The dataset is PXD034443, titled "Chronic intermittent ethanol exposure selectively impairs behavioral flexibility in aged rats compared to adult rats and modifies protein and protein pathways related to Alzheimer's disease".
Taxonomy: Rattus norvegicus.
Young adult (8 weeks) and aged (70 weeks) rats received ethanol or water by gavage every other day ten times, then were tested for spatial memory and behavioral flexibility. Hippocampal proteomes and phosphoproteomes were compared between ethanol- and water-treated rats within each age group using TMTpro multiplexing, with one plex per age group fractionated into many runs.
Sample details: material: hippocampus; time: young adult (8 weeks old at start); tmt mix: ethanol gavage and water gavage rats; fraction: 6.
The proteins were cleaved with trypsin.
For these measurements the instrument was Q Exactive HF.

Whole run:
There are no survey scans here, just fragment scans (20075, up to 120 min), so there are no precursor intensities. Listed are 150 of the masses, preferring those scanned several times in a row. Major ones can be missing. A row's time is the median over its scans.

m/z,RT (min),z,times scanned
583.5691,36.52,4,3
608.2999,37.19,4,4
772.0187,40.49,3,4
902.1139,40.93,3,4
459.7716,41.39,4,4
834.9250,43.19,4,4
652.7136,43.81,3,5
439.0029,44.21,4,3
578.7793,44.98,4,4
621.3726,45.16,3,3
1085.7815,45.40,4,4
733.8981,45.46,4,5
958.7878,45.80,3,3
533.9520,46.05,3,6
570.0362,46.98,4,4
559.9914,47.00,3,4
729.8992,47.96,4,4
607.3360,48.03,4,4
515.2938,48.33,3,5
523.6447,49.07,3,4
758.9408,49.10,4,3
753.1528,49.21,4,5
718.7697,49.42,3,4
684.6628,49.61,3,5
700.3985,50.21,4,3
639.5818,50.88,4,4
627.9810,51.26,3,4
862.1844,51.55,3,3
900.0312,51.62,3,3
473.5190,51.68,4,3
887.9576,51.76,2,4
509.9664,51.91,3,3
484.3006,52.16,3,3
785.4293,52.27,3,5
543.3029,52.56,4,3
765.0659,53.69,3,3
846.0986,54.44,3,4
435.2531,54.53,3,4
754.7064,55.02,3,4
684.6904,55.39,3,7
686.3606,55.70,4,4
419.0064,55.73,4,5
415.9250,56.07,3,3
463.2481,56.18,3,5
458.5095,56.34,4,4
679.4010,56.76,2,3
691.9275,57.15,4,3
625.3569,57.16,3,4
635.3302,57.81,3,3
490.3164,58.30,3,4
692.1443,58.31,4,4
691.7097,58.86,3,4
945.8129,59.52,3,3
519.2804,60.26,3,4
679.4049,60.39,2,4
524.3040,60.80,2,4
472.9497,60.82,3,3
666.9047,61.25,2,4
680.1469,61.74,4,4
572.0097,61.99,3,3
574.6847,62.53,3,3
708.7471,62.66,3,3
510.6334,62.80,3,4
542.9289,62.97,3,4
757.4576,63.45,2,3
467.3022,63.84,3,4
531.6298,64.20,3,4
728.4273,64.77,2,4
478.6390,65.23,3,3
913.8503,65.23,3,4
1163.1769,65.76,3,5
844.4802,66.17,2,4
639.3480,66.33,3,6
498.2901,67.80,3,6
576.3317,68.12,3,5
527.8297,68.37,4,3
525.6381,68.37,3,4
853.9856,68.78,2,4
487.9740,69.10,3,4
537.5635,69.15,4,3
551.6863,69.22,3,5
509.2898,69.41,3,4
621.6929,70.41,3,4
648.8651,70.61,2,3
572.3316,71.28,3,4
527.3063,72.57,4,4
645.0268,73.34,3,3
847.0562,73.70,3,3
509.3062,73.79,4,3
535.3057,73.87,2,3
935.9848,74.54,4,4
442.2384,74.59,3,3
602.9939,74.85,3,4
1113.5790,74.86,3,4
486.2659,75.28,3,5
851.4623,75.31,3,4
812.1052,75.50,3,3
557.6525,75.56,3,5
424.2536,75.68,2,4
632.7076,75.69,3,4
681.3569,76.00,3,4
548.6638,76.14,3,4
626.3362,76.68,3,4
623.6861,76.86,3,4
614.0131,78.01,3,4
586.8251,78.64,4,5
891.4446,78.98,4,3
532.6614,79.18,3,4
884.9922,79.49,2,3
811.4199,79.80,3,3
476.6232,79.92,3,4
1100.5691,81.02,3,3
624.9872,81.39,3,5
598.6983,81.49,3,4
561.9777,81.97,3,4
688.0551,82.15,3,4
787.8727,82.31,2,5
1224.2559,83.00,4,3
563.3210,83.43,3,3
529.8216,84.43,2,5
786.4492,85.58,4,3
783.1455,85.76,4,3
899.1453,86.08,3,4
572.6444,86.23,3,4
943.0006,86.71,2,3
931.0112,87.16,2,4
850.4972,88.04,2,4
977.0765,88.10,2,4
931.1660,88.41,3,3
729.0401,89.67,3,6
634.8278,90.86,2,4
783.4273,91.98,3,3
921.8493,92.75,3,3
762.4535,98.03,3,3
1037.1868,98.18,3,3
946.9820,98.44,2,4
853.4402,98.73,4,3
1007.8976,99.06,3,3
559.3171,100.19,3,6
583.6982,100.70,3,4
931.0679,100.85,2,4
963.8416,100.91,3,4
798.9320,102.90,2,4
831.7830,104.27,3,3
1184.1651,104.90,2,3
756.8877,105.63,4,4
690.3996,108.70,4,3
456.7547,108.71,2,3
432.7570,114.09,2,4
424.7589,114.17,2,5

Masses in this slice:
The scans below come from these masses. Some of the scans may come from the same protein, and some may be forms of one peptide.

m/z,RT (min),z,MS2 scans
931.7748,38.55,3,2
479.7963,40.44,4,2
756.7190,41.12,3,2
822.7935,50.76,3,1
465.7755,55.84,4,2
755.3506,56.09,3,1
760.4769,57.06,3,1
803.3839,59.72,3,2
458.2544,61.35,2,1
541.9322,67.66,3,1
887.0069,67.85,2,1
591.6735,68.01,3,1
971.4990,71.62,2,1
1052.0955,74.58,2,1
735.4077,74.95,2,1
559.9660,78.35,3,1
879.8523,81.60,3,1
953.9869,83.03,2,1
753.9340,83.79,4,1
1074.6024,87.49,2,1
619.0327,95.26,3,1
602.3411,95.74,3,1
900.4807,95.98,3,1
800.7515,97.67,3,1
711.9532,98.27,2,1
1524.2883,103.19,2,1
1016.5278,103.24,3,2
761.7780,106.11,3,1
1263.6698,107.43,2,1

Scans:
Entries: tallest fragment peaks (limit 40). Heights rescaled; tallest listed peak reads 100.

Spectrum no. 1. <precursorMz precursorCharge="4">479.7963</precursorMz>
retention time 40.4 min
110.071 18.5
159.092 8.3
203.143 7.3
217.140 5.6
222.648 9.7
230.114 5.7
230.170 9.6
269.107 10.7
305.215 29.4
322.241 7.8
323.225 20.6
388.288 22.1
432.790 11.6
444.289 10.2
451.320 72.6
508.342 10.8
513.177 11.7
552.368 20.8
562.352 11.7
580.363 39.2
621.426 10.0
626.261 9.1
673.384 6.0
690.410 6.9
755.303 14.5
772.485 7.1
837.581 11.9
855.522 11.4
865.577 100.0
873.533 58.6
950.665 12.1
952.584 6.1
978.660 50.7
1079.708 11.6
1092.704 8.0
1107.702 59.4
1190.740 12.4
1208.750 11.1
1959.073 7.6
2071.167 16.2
Likeliest peptide: (tmtpro)-QK(tmtpro)LETQEK(tmtpro) - 99%
Assignments:
ion	m/z
int(TQ)	230.114
tag ion	305.215
y(1)	451.320
y(2)-H2O	562.352
y(2)	580.363
y(3)-H2O	690.410
a(2)	837.581
b(2)	865.577
a(3)	950.665
b(3)	978.660
a(4)	1079.708
b(4)	1107.702
b(5)-H2O	1190.740
b(5)	1208.750

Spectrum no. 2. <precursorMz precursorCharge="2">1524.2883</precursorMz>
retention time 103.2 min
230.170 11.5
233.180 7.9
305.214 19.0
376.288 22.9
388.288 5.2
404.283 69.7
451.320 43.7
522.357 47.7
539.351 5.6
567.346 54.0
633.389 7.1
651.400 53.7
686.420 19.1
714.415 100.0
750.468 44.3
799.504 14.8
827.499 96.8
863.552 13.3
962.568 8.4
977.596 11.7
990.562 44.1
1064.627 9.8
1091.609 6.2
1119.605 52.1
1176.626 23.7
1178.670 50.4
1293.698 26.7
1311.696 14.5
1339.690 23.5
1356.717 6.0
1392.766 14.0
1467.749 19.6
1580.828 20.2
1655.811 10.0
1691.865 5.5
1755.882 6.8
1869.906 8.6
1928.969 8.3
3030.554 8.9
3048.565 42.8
Likeliest peptide: (tmtpro)-VYFIYEGYQGMVDGGSNIVEAK(tmtpro) - 99%
Assignments:
ion	m/z
tag ion	305.214
a(1)	376.288
b(1)	404.283
y(1)	451.320
y(2)	522.357
a(2)	539.351
b(2)	567.346
y(3)-H2O	633.389
y(3)	651.400
a(3)	686.420
b(3)	714.415
y(4)	750.468
a(4)	799.504
b(4)	827.499
y(5)	863.552
a(5)	962.568
y(6)	977.596
b(5)	990.562
y(7)	1064.627
a(6)	1091.609
b(6)	1119.605
b(7)	1176.626
y(9)	1178.670
y(10)	1293.698
a(8)	1311.696
b(8)	1339.690
y(11)	1392.766
b(9)	1467.749
y(13)	1580.828
b(11)	1655.811
y(14)-NH3	1691.865
b(13)	1869.906
y(16)	1928.969

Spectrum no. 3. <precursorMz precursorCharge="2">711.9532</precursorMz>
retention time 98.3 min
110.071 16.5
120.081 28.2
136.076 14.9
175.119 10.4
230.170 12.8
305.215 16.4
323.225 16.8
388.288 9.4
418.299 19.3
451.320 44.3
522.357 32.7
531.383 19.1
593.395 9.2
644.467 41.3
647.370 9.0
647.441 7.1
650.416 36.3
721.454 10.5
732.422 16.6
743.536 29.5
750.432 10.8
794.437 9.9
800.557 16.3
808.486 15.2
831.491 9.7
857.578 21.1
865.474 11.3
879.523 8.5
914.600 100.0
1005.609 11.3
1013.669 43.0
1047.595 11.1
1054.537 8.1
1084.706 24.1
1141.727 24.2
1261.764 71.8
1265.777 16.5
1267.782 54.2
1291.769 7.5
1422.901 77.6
Likeliest peptide: (tmtpro)-IILLQSIYR - 90%
Assignments:
ion	m/z
imm. Y	136.076
y(1)	175.119
tag ion	305.215
b(1)	418.299
b(2)	531.383
b(3)	644.467
y(8)	1005.609
precursor	1422.901

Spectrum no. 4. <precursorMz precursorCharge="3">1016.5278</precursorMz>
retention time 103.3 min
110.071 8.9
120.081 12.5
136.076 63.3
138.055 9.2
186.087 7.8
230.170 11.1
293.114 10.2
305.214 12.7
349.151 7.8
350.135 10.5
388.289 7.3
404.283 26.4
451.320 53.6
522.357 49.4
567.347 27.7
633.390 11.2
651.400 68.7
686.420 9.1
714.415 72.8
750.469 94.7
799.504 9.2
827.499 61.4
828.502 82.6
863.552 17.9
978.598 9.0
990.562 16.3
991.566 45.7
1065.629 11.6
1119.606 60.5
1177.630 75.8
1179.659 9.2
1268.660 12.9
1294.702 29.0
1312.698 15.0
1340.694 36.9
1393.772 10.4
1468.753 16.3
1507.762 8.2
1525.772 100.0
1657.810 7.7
Same neutral mass as scan 2, in a different charge state and at about the same time. Shared peaks include scan 2's b(4), b(5), b(6), y(1), y(2), y(3), y(4) and y(5).
Likeliest peptide: (tmtpro)-VYFIYEGYQGMVDGGSNIVEAK(tmtpro) - 99%
Assignments:
ion	m/z
imm. F	120.081
imm. Y	136.076
int(QG)	186.087
int(YE)	293.114
tag ion	305.214
int(GYQ)	349.151
int(YEG)	350.135
b(1)	404.283
y(1)	451.320
y(2)	522.357
b(2)	567.347
y(3)-H2O	633.390
y(3)	651.400
a(3)	686.420
b(3)	714.415
y(4)	750.469
a(4)	799.504
b(4)	827.499
y(5)	863.552
b(5)	990.562
b(6)	1119.606

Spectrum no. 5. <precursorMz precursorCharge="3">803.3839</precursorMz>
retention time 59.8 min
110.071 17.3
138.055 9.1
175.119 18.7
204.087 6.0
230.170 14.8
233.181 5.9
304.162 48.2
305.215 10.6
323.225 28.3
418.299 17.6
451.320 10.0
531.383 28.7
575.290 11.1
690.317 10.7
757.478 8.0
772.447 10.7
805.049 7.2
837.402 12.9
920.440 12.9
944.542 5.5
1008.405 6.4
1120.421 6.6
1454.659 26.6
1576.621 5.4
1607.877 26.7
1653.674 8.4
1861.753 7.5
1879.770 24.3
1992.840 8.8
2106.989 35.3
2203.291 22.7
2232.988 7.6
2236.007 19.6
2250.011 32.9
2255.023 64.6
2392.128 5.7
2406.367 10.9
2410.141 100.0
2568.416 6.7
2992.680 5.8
Likeliest peptide: (tmtpro)-LLPEGEETVESDDDRDER - 90%
Assignments:
ion	m/z
y(1)	175.119
y(2)	304.162
tag ion	305.215
b(1)	418.299
b(2)	531.383
y(4)	575.290
y(5)	690.317
b(4)	757.478

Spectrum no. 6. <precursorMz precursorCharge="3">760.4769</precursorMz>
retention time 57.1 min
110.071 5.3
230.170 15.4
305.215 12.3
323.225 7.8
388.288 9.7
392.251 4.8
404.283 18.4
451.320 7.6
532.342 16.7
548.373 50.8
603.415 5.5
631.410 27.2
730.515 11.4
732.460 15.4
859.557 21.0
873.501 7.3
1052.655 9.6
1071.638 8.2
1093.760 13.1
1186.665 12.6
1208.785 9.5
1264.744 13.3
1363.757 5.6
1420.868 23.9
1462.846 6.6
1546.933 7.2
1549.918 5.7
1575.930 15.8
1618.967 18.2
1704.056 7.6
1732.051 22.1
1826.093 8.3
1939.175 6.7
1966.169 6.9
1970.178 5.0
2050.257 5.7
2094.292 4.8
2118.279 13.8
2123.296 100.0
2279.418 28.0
Likeliest peptide: LAIK(tmtpro)EPDDK(tmtpro)IPK(tmtpro) - 99%
Assignments:
ion	m/z
tag ion	305.215
y(1)	451.320
y(2)	548.373
b(4)	730.515
b(5)	859.557
int(PDDK(tmtpro)I)	873.501
b(7)	1071.638
y(4)	1093.760
b(8)	1186.665
y(5)	1208.785
y(7)	1420.868
y(8)	1549.918
b(9)	1618.967
a(10)	1704.056
b(10)	1732.051
precursor	2279.418

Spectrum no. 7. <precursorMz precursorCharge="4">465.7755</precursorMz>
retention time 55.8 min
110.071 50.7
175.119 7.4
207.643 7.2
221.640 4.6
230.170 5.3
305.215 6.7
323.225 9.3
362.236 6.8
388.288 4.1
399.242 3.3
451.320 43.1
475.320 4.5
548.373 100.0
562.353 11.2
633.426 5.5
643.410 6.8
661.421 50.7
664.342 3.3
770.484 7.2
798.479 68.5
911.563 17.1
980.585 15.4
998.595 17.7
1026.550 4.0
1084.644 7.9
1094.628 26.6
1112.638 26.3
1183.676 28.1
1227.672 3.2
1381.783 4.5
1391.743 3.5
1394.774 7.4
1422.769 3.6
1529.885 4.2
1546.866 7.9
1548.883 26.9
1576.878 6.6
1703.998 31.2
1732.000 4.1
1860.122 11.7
Likeliest peptide: (tmtpro)-GISVHISNAEPK(tmtpro) - 99%
Assignments:
ion	m/z
imm. H	110.071
tag ion	305.215
b(1)	362.236
y(1)	451.320
b(2)	475.320
y(2)	548.373
b(3)	562.353
a(4)	633.426
b(4)-H2O	643.410
b(4)	661.421
a(5)	770.484
b(5)	798.479
b(6)	911.563
b(7)-H2O	980.585
b(7)	998.595
a(8)	1084.644
b(8)-H2O	1094.628
b(8)	1112.638
b(9)	1183.676

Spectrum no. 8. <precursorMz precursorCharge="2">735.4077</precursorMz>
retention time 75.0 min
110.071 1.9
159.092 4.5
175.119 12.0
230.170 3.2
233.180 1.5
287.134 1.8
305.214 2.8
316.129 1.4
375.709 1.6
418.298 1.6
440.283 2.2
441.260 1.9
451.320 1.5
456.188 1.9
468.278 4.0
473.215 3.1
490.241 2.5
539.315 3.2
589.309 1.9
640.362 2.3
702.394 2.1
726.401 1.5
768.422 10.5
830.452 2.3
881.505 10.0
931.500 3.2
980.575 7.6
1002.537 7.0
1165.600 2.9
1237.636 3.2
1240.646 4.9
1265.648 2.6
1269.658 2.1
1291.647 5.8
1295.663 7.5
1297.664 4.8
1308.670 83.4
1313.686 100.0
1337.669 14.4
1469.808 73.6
Likeliest peptide: (tmtpro)-YATQLVWER - 99%
Assignments:
ion	m/z
imm. W	159.092
y(1)	175.119
y(2)-NH3	287.134
tag ion	305.214
a(1)	440.283
b(1)	468.278
y(3)-NH3	473.215
y(3)	490.241
b(2)	539.315
y(4)	589.309
b(3)	640.362
y(5)	702.394
precursor-H2O++	726.401
b(4)	768.422
y(6)	830.452
b(5)	881.505
y(7)	931.500
b(6)	980.575
y(8)	1002.537
precursor	1469.808

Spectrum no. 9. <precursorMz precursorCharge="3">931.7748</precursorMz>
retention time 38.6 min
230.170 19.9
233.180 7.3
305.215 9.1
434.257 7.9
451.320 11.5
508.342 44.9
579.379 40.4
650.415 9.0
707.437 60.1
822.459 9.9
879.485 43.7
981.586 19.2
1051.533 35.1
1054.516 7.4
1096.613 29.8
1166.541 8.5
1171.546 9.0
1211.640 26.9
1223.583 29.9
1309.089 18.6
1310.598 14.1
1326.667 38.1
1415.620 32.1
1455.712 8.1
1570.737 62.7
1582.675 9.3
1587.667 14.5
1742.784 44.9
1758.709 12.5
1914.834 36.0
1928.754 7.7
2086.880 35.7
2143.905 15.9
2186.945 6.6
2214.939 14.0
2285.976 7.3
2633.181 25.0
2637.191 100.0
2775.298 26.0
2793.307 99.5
Likeliest peptide: (tmtpro)-EK(tmtpro)DDDDEDGDGDGDGAAGK(tmtpro) - 99%
Assignments:
ion	m/z
tag ion	305.215
b(1)	434.257
y(1)	451.320
y(2)	508.342
y(3)	579.379
y(4)	650.415
y(5)	707.437
y(6)	822.459
y(7)	879.485
b(3)	981.586
y(9)	1051.533
b(4)	1096.613
b(5)	1211.640
y(11)	1223.583
b(6)	1326.667
b(7)	1455.712
b(8)	1570.737
y(14)	1582.675
b(10)	1742.784
b(12)	1914.834
b(14)	2086.880
b(15)	2143.905
a(16)	2186.945
b(16)	2214.939
b(17)	2285.976
precursor	2793.307

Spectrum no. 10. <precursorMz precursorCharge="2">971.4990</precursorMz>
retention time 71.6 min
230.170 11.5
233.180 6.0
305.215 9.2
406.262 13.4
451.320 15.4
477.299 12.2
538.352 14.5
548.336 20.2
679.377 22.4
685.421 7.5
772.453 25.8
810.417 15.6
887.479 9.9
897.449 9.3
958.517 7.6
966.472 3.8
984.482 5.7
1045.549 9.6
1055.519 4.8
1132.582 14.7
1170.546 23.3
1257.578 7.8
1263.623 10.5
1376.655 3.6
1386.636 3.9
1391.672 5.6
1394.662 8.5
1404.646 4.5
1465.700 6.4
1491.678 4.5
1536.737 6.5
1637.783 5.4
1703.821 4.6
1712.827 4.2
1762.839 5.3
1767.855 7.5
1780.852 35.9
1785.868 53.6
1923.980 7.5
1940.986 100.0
Likeliest peptide: (tmtpro)-TAAMMSSADSFSK(tmtpro) - 99%
Assignments:
ion	m/z
tag ion	305.215
b(1)	406.262
y(1)	451.320
b(2)	477.299
y(2)	538.352
b(3)	548.336
b(4)	679.377
y(3)	685.421
y(4)	772.453
b(5)	810.417
y(5)	887.479
b(6)	897.449
y(6)	958.517
b(7)-H2O	966.472
b(7)	984.482
y(7)	1045.549
b(8)	1055.519
y(8)	1132.582
b(9)	1170.546
b(10)	1257.578
y(9)	1263.623
y(10)-H2O	1376.655
b(11)-H2O	1386.636
y(10)	1394.662
b(11)	1404.646
y(11)	1465.700
b(12)	1491.678
y(12)	1536.737

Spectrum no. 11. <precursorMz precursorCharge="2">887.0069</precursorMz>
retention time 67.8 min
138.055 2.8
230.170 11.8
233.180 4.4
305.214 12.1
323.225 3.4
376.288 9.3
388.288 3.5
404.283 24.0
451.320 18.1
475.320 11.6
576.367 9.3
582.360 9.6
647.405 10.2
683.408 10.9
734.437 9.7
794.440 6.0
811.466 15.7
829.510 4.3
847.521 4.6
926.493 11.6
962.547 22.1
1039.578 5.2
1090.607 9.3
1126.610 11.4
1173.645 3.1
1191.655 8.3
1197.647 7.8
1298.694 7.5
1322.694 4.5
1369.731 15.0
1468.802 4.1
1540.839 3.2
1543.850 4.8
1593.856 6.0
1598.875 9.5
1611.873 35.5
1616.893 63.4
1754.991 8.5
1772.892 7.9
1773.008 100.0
Likeliest peptide: (tmtpro)-VATASLDQTMK(tmtpro) - 99%
Assignments:
ion	m/z
tag ion	305.214
a(1)	376.288
b(1)	404.283
y(1)	451.320
b(2)	475.320
b(3)	576.367
y(2)	582.360
b(4)	647.405
y(3)	683.408
b(5)	734.437
y(4)-NH3	794.440
y(4)	811.466
b(6)-H2O	829.510
b(6)	847.521
y(5)	926.493
b(7)	962.547
y(6)	1039.578
b(8)	1090.607
y(7)	1126.610
b(9)-H2O	1173.645
b(9)	1191.655
y(8)	1197.647
y(9)	1298.694
b(10)	1322.694
y(10)	1369.731
precursor	1773.008

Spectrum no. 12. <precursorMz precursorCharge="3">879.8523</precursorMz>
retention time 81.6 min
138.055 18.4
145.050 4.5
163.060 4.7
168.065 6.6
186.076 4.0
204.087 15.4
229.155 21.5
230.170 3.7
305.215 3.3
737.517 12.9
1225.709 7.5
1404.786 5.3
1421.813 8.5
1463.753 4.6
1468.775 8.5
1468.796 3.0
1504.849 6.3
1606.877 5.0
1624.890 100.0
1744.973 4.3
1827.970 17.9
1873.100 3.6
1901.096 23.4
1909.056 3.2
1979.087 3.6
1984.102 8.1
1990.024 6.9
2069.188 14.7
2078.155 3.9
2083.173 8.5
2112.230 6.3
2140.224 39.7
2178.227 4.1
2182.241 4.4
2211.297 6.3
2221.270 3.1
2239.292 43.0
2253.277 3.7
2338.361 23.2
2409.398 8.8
Likeliest peptide: (tmtpro)-K(tmtpro)PEFDNEK(tmtpro)PAAVVAPL - 99%
Assignments:
ion	m/z
y(2)	229.155
tag ion	305.215
b(1)	737.517
b(5)	1225.709
b(7)	1468.796
a(8)	1873.100
b(8)	1901.096
b(10)	2069.188
a(11)	2112.230
b(11)	2140.224
a(12)	2211.297
b(12)-H2O	2221.270
b(12)	2239.292
b(13)	2338.361
b(14)	2409.398

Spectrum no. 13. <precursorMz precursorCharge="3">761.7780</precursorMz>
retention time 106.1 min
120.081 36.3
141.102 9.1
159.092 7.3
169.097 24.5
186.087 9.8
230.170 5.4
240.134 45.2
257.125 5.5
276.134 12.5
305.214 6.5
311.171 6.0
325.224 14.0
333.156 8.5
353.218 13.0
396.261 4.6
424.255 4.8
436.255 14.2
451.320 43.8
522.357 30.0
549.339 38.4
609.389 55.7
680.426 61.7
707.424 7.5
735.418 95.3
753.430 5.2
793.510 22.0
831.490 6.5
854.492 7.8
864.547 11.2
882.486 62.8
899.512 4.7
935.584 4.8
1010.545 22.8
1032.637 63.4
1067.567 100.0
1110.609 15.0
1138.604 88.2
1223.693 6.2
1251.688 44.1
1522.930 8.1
Likeliest peptide: (tmtpro)-MLWFQGAIPAAIASAK(tmtpro) - 99%
Assignments:
ion	m/z
imm. F	120.081
int(PA-CO)	141.102
imm. W	159.092
int(PA)	169.097
int(QG)	186.087
int(PAA)	240.134
int(QGA)	257.125
int(FQ)	276.134
tag ion	305.214
int(FQG)	333.156
int(AIPA)	353.218
int(PAAIA)	424.255
b(1)	436.255
y(1)	451.320
y(2)	522.357
b(2)	549.339
y(3)	609.389
y(4)	680.426
a(3)	707.424
b(3)	735.418
y(5)	793.510
a(4)	854.492
y(6)	864.547
b(4)	882.486
y(7)	935.584
b(5)	1010.545
y(8)	1032.637
b(6)	1067.567
a(7)	1110.609
b(7)	1138.604
a(8)	1223.693
b(8)	1251.688

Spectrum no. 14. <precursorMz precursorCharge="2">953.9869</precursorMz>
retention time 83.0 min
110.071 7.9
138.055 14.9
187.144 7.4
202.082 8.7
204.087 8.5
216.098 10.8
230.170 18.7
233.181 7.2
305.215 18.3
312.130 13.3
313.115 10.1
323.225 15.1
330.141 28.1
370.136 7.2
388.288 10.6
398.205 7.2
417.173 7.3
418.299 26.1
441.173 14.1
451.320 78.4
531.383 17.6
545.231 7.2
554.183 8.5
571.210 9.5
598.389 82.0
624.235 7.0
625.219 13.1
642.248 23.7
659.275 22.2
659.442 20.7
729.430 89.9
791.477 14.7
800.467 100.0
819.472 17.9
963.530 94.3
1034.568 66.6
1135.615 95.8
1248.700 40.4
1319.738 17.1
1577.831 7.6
Likeliest peptide: NSQSGNALTAYAMFK(tmtpro) - 99%
Assignments:
ion	m/z
b(2)	202.082
int(SQ)	216.098
tag ion	305.215
b(3)-H2O	312.130
b(3)-NH3	313.115
b(3)	330.141
b(4)	417.173
y(1)	451.320
b(6)-NH3	571.210
y(2)	598.389
b(7)-NH3	642.248
b(7)	659.275
y(3)	729.430
y(4)	800.467
y(5)	963.530
y(6)	1034.568
y(7)	1135.615
y(8)	1248.700
y(9)	1319.738
y(12)	1577.831

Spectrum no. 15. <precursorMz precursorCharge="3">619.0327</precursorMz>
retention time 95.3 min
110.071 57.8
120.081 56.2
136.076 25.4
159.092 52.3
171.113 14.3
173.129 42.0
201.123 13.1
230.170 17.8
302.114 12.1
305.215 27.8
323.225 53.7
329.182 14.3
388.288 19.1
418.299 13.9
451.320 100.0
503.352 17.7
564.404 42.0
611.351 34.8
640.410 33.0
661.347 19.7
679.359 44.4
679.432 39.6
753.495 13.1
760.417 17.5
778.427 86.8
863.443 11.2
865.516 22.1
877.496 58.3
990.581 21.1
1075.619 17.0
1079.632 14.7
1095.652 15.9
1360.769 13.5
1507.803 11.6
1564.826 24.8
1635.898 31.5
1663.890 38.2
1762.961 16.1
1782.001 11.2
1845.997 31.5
Likeliest peptide: (tmtpro)-ESGTVVLWDLK(tmtpro) - 99%
Assignments:
ion	m/z
imm. W	159.092
int(TV-CO)	173.129
int(TV)	201.123
int(WD)	302.114
tag ion	305.215
y(1)	451.320
y(2)	564.404
b(4)-H2O	661.347
b(4)	679.359
y(3)	679.432
b(5)-H2O	760.417
b(5)	778.427
y(4)	865.516
b(6)	877.496
b(7)	990.581

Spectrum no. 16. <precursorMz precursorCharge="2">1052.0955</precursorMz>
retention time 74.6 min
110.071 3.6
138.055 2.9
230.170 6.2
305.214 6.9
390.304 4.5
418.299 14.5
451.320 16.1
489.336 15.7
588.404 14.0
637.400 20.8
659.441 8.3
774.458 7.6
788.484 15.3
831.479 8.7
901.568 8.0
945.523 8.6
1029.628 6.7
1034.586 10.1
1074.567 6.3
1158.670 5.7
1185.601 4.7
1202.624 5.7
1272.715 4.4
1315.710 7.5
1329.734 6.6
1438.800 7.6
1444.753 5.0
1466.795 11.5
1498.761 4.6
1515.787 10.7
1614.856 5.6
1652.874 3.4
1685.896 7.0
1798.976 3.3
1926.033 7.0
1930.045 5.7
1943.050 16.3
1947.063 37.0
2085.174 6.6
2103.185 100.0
Likeliest peptide: (tmtpro)-LAVAELQENGHWK(tmtpro) - 99%
Assignments:
ion	m/z
imm. H	110.071
tag ion	305.214
a(1)	390.304
b(1)	418.299
y(1)	451.320
b(2)	489.336
b(3)	588.404
y(2)	637.400
b(4)	659.441
y(3)	774.458
b(5)	788.484
y(4)	831.479
b(6)	901.568
y(5)	945.523
b(7)	1029.628
y(6)	1074.567
b(8)	1158.670
y(7)-NH3	1185.601
y(7)	1202.624
b(9)	1272.715
y(8)	1315.710
b(10)	1329.734
a(11)	1438.800
y(9)	1444.753
b(11)	1466.795
y(10)-NH3	1498.761
y(10)	1515.787
y(11)	1614.856
b(12)	1652.874
y(12)	1685.896
precursor	2103.185

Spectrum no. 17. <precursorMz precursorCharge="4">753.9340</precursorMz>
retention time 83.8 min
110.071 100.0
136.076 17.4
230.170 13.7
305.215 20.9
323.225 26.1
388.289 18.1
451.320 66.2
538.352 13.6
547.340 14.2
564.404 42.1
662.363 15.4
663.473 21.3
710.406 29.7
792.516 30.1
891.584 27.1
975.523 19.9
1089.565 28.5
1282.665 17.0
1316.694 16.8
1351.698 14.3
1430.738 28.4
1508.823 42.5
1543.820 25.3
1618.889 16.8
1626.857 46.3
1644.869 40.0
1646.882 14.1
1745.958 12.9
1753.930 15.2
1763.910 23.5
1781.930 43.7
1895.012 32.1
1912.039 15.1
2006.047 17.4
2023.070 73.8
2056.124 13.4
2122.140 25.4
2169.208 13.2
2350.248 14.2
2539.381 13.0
Likeliest peptide: (tmtpro)-EIYHQNVQNLTHLQVVEVLK(tmtpro) - 99%
Assignments:
ion	m/z
imm. H	110.071
imm. Y	136.076
tag ion	305.215
y(1)	451.320
b(2)	547.340
y(2)	564.404
y(3)	663.473
b(3)	710.406
y(4)	792.516
y(5)	891.584
b(5)	975.523
b(6)	1089.565
b(8)	1316.694
b(9)	1430.738
b(10)	1543.820
b(11)-H2O	1626.857
b(11)	1644.869
a(12)	1753.930
b(12)-H2O	1763.910
b(12)	1781.930
b(13)	1895.012
b(14)-NH3	2006.047
b(14)	2023.070
b(15)	2122.140
b(17)	2350.248

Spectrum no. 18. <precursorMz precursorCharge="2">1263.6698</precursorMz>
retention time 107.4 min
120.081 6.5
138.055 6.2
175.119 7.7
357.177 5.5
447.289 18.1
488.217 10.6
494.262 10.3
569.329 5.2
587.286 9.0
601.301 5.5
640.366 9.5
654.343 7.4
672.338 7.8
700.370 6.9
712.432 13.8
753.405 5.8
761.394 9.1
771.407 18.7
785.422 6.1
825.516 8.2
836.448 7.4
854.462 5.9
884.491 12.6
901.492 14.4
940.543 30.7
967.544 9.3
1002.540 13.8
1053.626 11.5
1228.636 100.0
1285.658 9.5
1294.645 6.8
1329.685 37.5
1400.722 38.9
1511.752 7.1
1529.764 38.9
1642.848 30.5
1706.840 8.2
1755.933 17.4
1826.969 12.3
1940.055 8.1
Likeliest peptide: MGVEAVLALLEATPETPAC(cam)VVSLR - 99%
Assignments:
ion	m/z
y(1)	175.119
int(GVEA)	357.177
b(5)	488.217
b(6)	587.286
b(7)	700.370
b(8)	771.407
b(9)	884.491
y(8)	901.492
y(9)	1002.540
y(11)	1228.636
y(12)	1329.685
y(13)	1400.722
y(14)-H2O	1511.752
y(14)	1529.764
y(15)	1642.848
y(16)	1755.933
y(17)	1826.969
y(18)	1940.055

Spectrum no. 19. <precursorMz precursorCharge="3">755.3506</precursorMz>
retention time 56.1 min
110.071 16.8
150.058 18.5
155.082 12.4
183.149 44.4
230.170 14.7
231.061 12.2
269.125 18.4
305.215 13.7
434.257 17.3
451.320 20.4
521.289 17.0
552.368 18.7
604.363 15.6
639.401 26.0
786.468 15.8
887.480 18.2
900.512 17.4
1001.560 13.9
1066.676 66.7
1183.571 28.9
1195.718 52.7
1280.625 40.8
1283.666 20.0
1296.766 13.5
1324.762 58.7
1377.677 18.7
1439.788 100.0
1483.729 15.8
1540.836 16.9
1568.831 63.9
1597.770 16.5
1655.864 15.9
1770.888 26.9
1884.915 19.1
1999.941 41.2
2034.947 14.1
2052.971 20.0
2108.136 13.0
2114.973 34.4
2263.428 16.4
Likeliest peptide: (tmtpro)-ESLK(tmtpro)EEDESDDDNM - 99%
Assignments:
ion	m/z
y(1)	150.058
int(DD)	231.061
tag ion	305.215
b(1)	434.257
b(2)	521.289
b(4)	1066.676
b(5)	1195.718
a(6)	1296.766
b(6)	1324.762
b(7)	1439.788
a(8)	1540.836
b(8)	1568.831
b(9)	1655.864
b(10)	1770.888
b(13)	2114.973
Another precursor seems to contribute: (tmtpro)-GLEPGEPPPGEQGEPQVSR (3+, m/z 755.39): b(3) 604.363, b(6) 887.480, y(11) 1183.571, y(12) 1280.625, y(13) 1377.677

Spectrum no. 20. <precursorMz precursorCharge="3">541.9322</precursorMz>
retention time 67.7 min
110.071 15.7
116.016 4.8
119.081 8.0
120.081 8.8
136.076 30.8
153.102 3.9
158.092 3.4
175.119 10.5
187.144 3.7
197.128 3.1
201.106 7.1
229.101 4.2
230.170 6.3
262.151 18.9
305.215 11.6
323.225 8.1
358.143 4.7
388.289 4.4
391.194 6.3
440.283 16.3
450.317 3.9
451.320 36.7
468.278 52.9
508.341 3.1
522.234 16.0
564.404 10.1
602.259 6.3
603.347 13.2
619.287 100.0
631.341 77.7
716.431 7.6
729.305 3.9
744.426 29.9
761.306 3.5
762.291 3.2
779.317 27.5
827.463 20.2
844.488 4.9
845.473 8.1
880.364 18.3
Likeliest peptide: (tmtpro)-YYLTC(cam)PMESR - 99%
Assignments:
ion	m/z
imm. Y	136.076
y(1)-NH3	158.092
y(1)	175.119
int(PM-CO)	201.106
int(PM)	229.101
y(2)	262.151
tag ion	305.215
int(PME)	358.143
y(3)	391.194
a(1)	440.283
b(1)	468.278
y(4)	522.234
y(5)-NH3	602.259
a(2)	603.347
y(5)	619.287
b(2)	631.341
a(3)	716.431
b(3)	744.426
y(6)-H2O	761.306
y(6)-NH3	762.291
y(6)	779.317
b(4)-H2O	827.463
b(4)	845.473
y(7)	880.364

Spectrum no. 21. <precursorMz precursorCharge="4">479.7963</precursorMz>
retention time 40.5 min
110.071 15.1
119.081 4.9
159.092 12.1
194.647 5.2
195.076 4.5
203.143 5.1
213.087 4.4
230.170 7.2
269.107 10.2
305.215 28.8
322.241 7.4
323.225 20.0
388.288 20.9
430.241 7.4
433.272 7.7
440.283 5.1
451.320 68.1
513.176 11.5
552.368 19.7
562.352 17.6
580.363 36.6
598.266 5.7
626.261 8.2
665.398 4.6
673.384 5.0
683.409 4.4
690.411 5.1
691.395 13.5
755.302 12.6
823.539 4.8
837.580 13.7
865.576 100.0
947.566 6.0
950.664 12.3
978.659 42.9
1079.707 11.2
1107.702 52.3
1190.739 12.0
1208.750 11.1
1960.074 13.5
Same precursor as scan 1 and at about the same time. Shared peaks include that scan's b(2), b(3), b(4), b(5), y(1) and y(2).
Likeliest peptide: (tmtpro)-QK(tmtpro)LETQEK(tmtpro) - 99%
Assignments:
ion	m/z
tag ion	305.215
b(1)	433.272
y(1)	451.320
y(2)-H2O	562.352
y(2)	580.363
y(3)-H2O	690.411
y(3)-NH3	691.395
a(2)	837.580
b(2)	865.576
a(3)	950.664
b(3)	978.659
a(4)	1079.707
b(4)	1107.702
b(5)-H2O	1190.739
b(5)	1208.750

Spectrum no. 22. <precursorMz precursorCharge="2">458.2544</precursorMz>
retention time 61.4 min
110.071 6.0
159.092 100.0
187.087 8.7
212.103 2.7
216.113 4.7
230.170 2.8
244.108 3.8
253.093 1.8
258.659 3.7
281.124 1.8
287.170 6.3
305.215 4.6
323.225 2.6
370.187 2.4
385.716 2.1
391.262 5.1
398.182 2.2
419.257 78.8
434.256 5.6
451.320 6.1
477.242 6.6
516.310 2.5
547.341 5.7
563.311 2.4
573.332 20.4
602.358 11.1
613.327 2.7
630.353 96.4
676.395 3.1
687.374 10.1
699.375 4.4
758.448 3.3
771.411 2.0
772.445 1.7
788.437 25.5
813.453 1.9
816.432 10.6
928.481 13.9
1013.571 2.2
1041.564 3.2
Likeliest peptide: no confident match

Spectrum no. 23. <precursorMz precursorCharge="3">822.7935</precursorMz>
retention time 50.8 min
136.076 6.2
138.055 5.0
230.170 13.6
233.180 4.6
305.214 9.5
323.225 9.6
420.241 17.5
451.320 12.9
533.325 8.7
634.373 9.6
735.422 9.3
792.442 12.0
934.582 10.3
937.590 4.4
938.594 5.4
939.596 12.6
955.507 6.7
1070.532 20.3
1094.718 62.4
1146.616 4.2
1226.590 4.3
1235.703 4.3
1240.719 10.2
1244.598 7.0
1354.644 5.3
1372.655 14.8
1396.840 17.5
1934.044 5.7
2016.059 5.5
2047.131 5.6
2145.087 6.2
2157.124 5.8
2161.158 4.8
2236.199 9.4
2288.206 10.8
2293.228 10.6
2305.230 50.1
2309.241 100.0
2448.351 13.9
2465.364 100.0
Likeliest peptide: (tmtpro)-DITTGYDSSQPNK(tmtpro)K(tmtpro) - 99%
Assignments:
ion	m/z
imm. Y	136.076
tag ion	305.214
b(1)	420.241
y(1)	451.320
b(2)	533.325
b(3)	634.373
b(4)	735.422
b(5)	792.442
b(6)	955.507
b(7)	1070.532
y(4)	1094.718
b(9)-H2O	1226.590
b(9)	1244.598
b(10)-H2O	1354.644
b(10)	1372.655
y(7)	1396.840
y(12)	1934.044
b(13)	2016.059
y(13)	2047.131

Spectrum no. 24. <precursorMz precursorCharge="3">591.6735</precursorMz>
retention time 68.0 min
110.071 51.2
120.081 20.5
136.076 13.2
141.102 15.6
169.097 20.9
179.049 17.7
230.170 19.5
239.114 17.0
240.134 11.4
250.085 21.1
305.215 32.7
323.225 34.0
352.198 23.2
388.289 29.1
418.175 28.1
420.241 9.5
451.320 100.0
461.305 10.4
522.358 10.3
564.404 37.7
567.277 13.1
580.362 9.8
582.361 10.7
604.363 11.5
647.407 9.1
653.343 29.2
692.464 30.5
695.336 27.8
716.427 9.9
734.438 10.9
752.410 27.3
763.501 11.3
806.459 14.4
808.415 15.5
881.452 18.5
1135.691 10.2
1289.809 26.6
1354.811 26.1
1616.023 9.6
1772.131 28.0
The same neutral mass as scan 11, in a different charge state and at about the same time. Shared peaks include scan 11's b(4), b(5), y(1) and y(2).
Likeliest peptide: (tmtpro)-VATASLDQTMK(tmtpro) - 90%
Assignments:
ion	m/z
tag ion	305.215
y(1)	451.320
y(2)	582.361
b(4)	647.407
b(5)-H2O	716.427
b(5)	734.438

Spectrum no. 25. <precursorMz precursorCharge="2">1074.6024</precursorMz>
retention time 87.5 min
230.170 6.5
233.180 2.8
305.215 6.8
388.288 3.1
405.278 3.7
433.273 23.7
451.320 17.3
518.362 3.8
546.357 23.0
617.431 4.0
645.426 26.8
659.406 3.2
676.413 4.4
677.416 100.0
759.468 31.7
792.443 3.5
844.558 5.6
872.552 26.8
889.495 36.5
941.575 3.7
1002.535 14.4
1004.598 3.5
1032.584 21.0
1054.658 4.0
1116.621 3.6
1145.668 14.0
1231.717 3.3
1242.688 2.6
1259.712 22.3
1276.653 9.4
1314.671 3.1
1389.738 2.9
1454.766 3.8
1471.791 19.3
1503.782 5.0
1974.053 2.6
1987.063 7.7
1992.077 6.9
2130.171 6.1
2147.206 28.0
Likeliest peptide: (tmtpro)-QLVNIC(cam)INPDPEK(tmtpro) - 99%
Assignments:
ion	m/z
tag ion	305.215
a(1)	405.278
b(1)	433.273
y(1)	451.320
a(2)	518.362
b(2)	546.357
a(3)	617.431
b(3)	645.426
y(3)-H2O	659.406
y(3)	677.416
b(4)	759.468
y(4)	792.443
a(5)	844.558
b(5)	872.552
y(5)	889.495
b(6)	1032.584
y(7)	1116.621
b(7)	1145.668
a(8)	1231.717
b(8)-NH3	1242.688
b(8)	1259.712
y(8)	1276.653
y(9)	1389.738
b(10)-NH3	1454.766
b(10)	1471.791
y(10)	1503.782

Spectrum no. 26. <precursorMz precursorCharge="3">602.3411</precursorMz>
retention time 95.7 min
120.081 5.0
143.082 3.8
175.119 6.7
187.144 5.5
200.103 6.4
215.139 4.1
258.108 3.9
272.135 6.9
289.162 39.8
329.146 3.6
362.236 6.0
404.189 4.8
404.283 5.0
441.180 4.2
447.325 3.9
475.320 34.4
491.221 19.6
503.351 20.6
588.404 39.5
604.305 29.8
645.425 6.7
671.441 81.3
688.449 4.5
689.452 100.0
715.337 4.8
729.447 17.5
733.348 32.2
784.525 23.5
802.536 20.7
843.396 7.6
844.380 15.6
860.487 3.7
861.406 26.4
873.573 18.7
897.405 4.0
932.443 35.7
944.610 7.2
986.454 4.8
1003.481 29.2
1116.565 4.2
Likeliest peptide: (tmtpro)-GLITIAAQELSDNR - 99%
Assignments:
ion	m/z
int(AA)	143.082
y(1)	175.119
int(IT-CO)	187.144
int(AQ)	200.103
int(IT)	215.139
int(QE)	258.108
y(2)-NH3	272.135
y(2)	289.162
int(AQE)	329.146
b(1)	362.236
y(3)	404.189
a(2)	447.325
b(2)	475.320
y(4)	491.221
b(3)	588.404
y(5)	604.305
b(4)-H2O	671.441
b(4)	689.452
y(6)-H2O	715.337
y(6)	733.348
b(5)-H2O	784.525
b(5)	802.536
y(7)-H2O	843.396
y(7)-NH3	844.380
y(7)	861.406
b(6)	873.573
y(8)	932.443
b(7)	944.610
y(9)-NH3	986.454
y(9)	1003.481
y(10)	1116.565

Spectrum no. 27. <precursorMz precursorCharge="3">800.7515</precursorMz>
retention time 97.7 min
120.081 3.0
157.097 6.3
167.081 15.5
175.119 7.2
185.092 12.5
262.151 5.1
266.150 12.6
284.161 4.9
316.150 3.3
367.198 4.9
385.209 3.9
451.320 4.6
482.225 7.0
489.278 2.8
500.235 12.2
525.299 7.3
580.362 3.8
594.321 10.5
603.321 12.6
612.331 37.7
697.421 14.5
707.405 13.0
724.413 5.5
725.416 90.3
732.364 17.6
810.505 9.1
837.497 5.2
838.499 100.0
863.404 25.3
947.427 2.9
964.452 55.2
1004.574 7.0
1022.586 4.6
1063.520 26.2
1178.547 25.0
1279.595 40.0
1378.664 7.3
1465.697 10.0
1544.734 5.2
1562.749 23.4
Likeliest peptide: (tmtpro)-GYSLLPSVTDVTMENNLSR - 99%
Assignments:
ion	m/z
int(PS-CO)	157.097
int(PS-H2O)	167.081
y(1)	175.119
int(PS)	185.092
y(2)	262.151
int(PSV-H2O)	266.150
int(PSV)	284.161
int(VTD)	316.150
int(PSVT)	385.209
y(4)	489.278
int(PSVTD)	500.235
b(2)	525.299
b(3)-H2O	594.321
y(5)	603.321
b(3)	612.331
a(4)	697.421
b(4)-H2O	707.405
b(4)	725.416
y(6)	732.364
a(5)	810.505
b(5)	838.499
y(7)	863.404
y(8)-NH3	947.427
y(8)	964.452
b(7)-H2O	1004.574
b(7)	1022.586
y(9)	1063.520
y(10)	1178.547
y(11)	1279.595
y(12)	1378.664
y(13)	1465.697
y(14)-H2O	1544.734
y(14)	1562.749

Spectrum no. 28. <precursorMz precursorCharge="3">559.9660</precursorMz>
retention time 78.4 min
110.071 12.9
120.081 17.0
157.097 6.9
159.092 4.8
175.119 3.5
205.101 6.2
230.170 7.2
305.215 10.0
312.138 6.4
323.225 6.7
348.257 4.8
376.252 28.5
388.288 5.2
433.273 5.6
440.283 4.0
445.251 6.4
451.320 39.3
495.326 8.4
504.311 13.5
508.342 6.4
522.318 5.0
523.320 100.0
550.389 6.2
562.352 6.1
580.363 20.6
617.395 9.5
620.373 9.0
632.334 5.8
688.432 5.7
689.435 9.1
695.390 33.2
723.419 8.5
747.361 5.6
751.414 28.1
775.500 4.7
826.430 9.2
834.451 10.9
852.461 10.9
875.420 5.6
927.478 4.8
Likeliest peptide: (tmtpro)-AFPMTMDEK(tmtpro) - 99%
Assignments:
ion	m/z
imm. F	120.081
tag ion	305.215
a(1)	348.257
b(1)	376.252
y(1)	451.320
a(2)	495.326
b(2)	523.320
y(2)-H2O	562.352
y(2)	580.363
b(3)	620.373
y(3)	695.390
a(4)	723.419
b(4)	751.414
y(4)	826.430
b(5)-H2O	834.451
b(5)	852.461
y(5)	927.478

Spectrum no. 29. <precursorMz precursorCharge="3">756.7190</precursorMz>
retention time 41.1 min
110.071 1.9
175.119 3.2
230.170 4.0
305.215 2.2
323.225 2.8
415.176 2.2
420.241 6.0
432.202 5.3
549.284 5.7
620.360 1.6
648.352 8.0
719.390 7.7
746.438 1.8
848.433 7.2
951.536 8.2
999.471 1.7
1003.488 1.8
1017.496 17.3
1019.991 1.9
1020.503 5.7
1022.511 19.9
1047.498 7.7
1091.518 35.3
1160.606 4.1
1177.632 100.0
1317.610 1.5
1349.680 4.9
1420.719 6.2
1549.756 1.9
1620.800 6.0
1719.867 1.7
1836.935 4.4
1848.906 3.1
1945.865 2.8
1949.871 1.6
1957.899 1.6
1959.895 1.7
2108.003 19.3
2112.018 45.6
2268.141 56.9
Likeliest peptide: (tmtpro)-DEVAEAGDPESK(tmtpro)PC(cam)R - 99%
Assignments:
ion	m/z
y(1)	175.119
tag ion	305.215
y(3)-NH3	415.176
b(1)	420.241
y(3)	432.202
b(2)	549.284
a(3)	620.360
b(3)	648.352
b(4)	719.390
int(PESK(tmtpro))	746.438
b(5)	848.433
y(5)	951.536
b(8)	1091.518
y(7)-NH3	1160.606
y(7)	1177.632
b(10)	1317.610
y(9)	1349.680
y(10)	1420.719
y(11)	1549.756
y(12)	1620.800
y(13)	1719.867
b(12)	1836.935
y(14)	1848.906
precursor	2268.141

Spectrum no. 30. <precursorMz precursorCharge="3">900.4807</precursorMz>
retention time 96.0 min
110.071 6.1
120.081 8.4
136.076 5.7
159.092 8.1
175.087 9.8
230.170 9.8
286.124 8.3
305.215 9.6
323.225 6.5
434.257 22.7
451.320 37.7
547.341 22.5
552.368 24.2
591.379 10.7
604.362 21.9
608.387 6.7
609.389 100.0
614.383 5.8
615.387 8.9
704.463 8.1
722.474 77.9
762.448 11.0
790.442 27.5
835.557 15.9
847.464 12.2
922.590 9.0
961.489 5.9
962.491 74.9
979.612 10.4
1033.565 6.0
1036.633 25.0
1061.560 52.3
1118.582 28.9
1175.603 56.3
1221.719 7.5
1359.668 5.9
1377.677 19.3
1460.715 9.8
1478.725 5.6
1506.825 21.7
Likeliest peptide: (tmtpro)-EIGWGDVGGW(ox)TGQGGSILGTK(tmtpro) - 90%
Assignments:
ion	m/z
imm. W	159.092
tag ion	305.215
b(1)	434.257
y(1)	451.320
b(2)	547.341
y(2)	552.368
y(3)-H2O	591.379
b(3)	604.362
y(3)	609.389
y(4)-H2O	704.463
y(4)	722.474
a(4)	762.448
b(4)	790.442
y(5)	835.557
b(5)	847.464
y(6)	922.590
b(6)	962.491
y(7)	979.612
a(7)	1033.565
y(8)	1036.633
b(7)	1061.560
b(8)	1118.582
b(9)	1175.603
y(10)	1221.719
b(10)-H2O	1359.668
b(10)	1377.677
b(11)-H2O	1460.715
b(11)	1478.725
y(12)-H2O	1506.825

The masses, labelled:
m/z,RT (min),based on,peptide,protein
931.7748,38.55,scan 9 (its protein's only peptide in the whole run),(tmtpro)-EK(tmtpro)DDDDEDGDGDGDGAAGK(tmtpro),Metap2 (rests on one peptide)
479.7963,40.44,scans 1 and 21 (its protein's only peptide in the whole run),(tmtpro)-QK(tmtpro)LETQEK(tmtpro),Chmp2a (rests on one peptide)
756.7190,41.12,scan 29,(tmtpro)-DEVAEAGDPESK(tmtpro)PC(cam)R,Htt
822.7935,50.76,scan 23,(tmtpro)-DITTGYDSSQPNK(tmtpro)K(tmtpro),Pgm2l1
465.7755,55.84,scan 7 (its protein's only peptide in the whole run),(tmtpro)-GISVHISNAEPK(tmtpro),Tardbp (rests on one peptide)
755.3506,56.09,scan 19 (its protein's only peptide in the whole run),(tmtpro)-ESLK(tmtpro)EEDESDDDNM,Psma3 (rests on one peptide)
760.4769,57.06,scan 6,LAIK(tmtpro)EPDDK(tmtpro)IPK(tmtpro),Pfkp
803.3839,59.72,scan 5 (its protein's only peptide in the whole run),(tmtpro)-LLPEGEETVESDDDRDER,C2h1orf52 (rests on one peptide)
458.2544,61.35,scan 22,unlabelled,-
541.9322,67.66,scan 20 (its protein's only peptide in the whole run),(tmtpro)-YYLTC(cam)PMESR,Sema7a (rests on one peptide)
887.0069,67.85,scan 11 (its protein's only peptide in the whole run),(tmtpro)-VATASLDQTMK(tmtpro),Wdr18 (rests on one peptide)
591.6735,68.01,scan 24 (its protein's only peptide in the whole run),(tmtpro)-VATASLDQTMK(tmtpro),Wdr18 (rests on one peptide)
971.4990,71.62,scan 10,(tmtpro)-TAAMMSSADSFSK(tmtpro),Stxbp5
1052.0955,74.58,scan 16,(tmtpro)-LAVAELQENGHWK(tmtpro),Pgm2l1
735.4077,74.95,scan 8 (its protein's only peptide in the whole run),(tmtpro)-YATQLVWER,Srr (rests on one peptide)
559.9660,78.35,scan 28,(tmtpro)-AFPMTMDEK(tmtpro),Cul3
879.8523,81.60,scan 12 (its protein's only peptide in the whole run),(tmtpro)-K(tmtpro)PEFDNEK(tmtpro)PAAVVAPL,Cacybp (rests on one peptide)
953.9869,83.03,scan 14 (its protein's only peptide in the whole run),NSQSGNALTAYAMFK(tmtpro),Fam210a (rests on one peptide)
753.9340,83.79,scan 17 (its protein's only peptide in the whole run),(tmtpro)-EIYHQNVQNLTHLQVVEVLK(tmtpro),Magi3 (rests on one peptide)
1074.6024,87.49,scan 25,(tmtpro)-QLVNIC(cam)INPDPEK(tmtpro),Nek7
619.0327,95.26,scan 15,(tmtpro)-ESGTVVLWDLK(tmtpro),Stxbp5
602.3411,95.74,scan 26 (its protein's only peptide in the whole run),(tmtpro)-GLITIAAQELSDNR,Cpne2 (rests on one peptide)
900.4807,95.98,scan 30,(tmtpro)-EIGWGDVGGW(ox)TGQGGSILGTK(tmtpro),Pfkp
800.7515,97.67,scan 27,(tmtpro)-GYSLLPSVTDVTMENNLSR,Htt
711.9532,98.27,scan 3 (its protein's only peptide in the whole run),(tmtpro)-IILLQSIYR,Myo9a (rests on one peptide)
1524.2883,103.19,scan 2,(tmtpro)-VYFIYEGYQGMVDGGSNIVEAK(tmtpro),Pfkp
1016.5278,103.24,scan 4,(tmtpro)-VYFIYEGYQGMVDGGSNIVEAK(tmtpro),Pfkp
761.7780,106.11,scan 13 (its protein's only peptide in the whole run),(tmtpro)-MLWFQGAIPAAIASAK(tmtpro),Ubxn4 (rests on one peptide)
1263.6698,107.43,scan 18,MGVEAVLALLEATPETPAC(cam)VVSLR,Pfkp

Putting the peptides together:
- Scans 2, 4, 6, 18 and 30: 4 peptides of ATP-dependent 6-phosphofructokinase, platelet type (Pfkp, P47860). These scans cover residues 57-78, 325-348, 397-408 and 460-480 of its 788 residues.
- Scans 10 and 15: 2 peptides of Syntaxin-binding protein 5 (Stxbp5, Q9WU70). These scans cover residues 217-227 and 1123-1135 of its 1152 residues.
- Scans 16 and 23: 2 peptides of RCG40012, isoform CRA_a (Pgm2l1, A6I6M0). These scans cover residues 338-350 and 529-542 of its 621 residues.
- Scans 27 and 29: 2 peptides of Huntingtin (Htt, P51111). These scans cover residues 622-636 and 957-975 of its 3110 residues.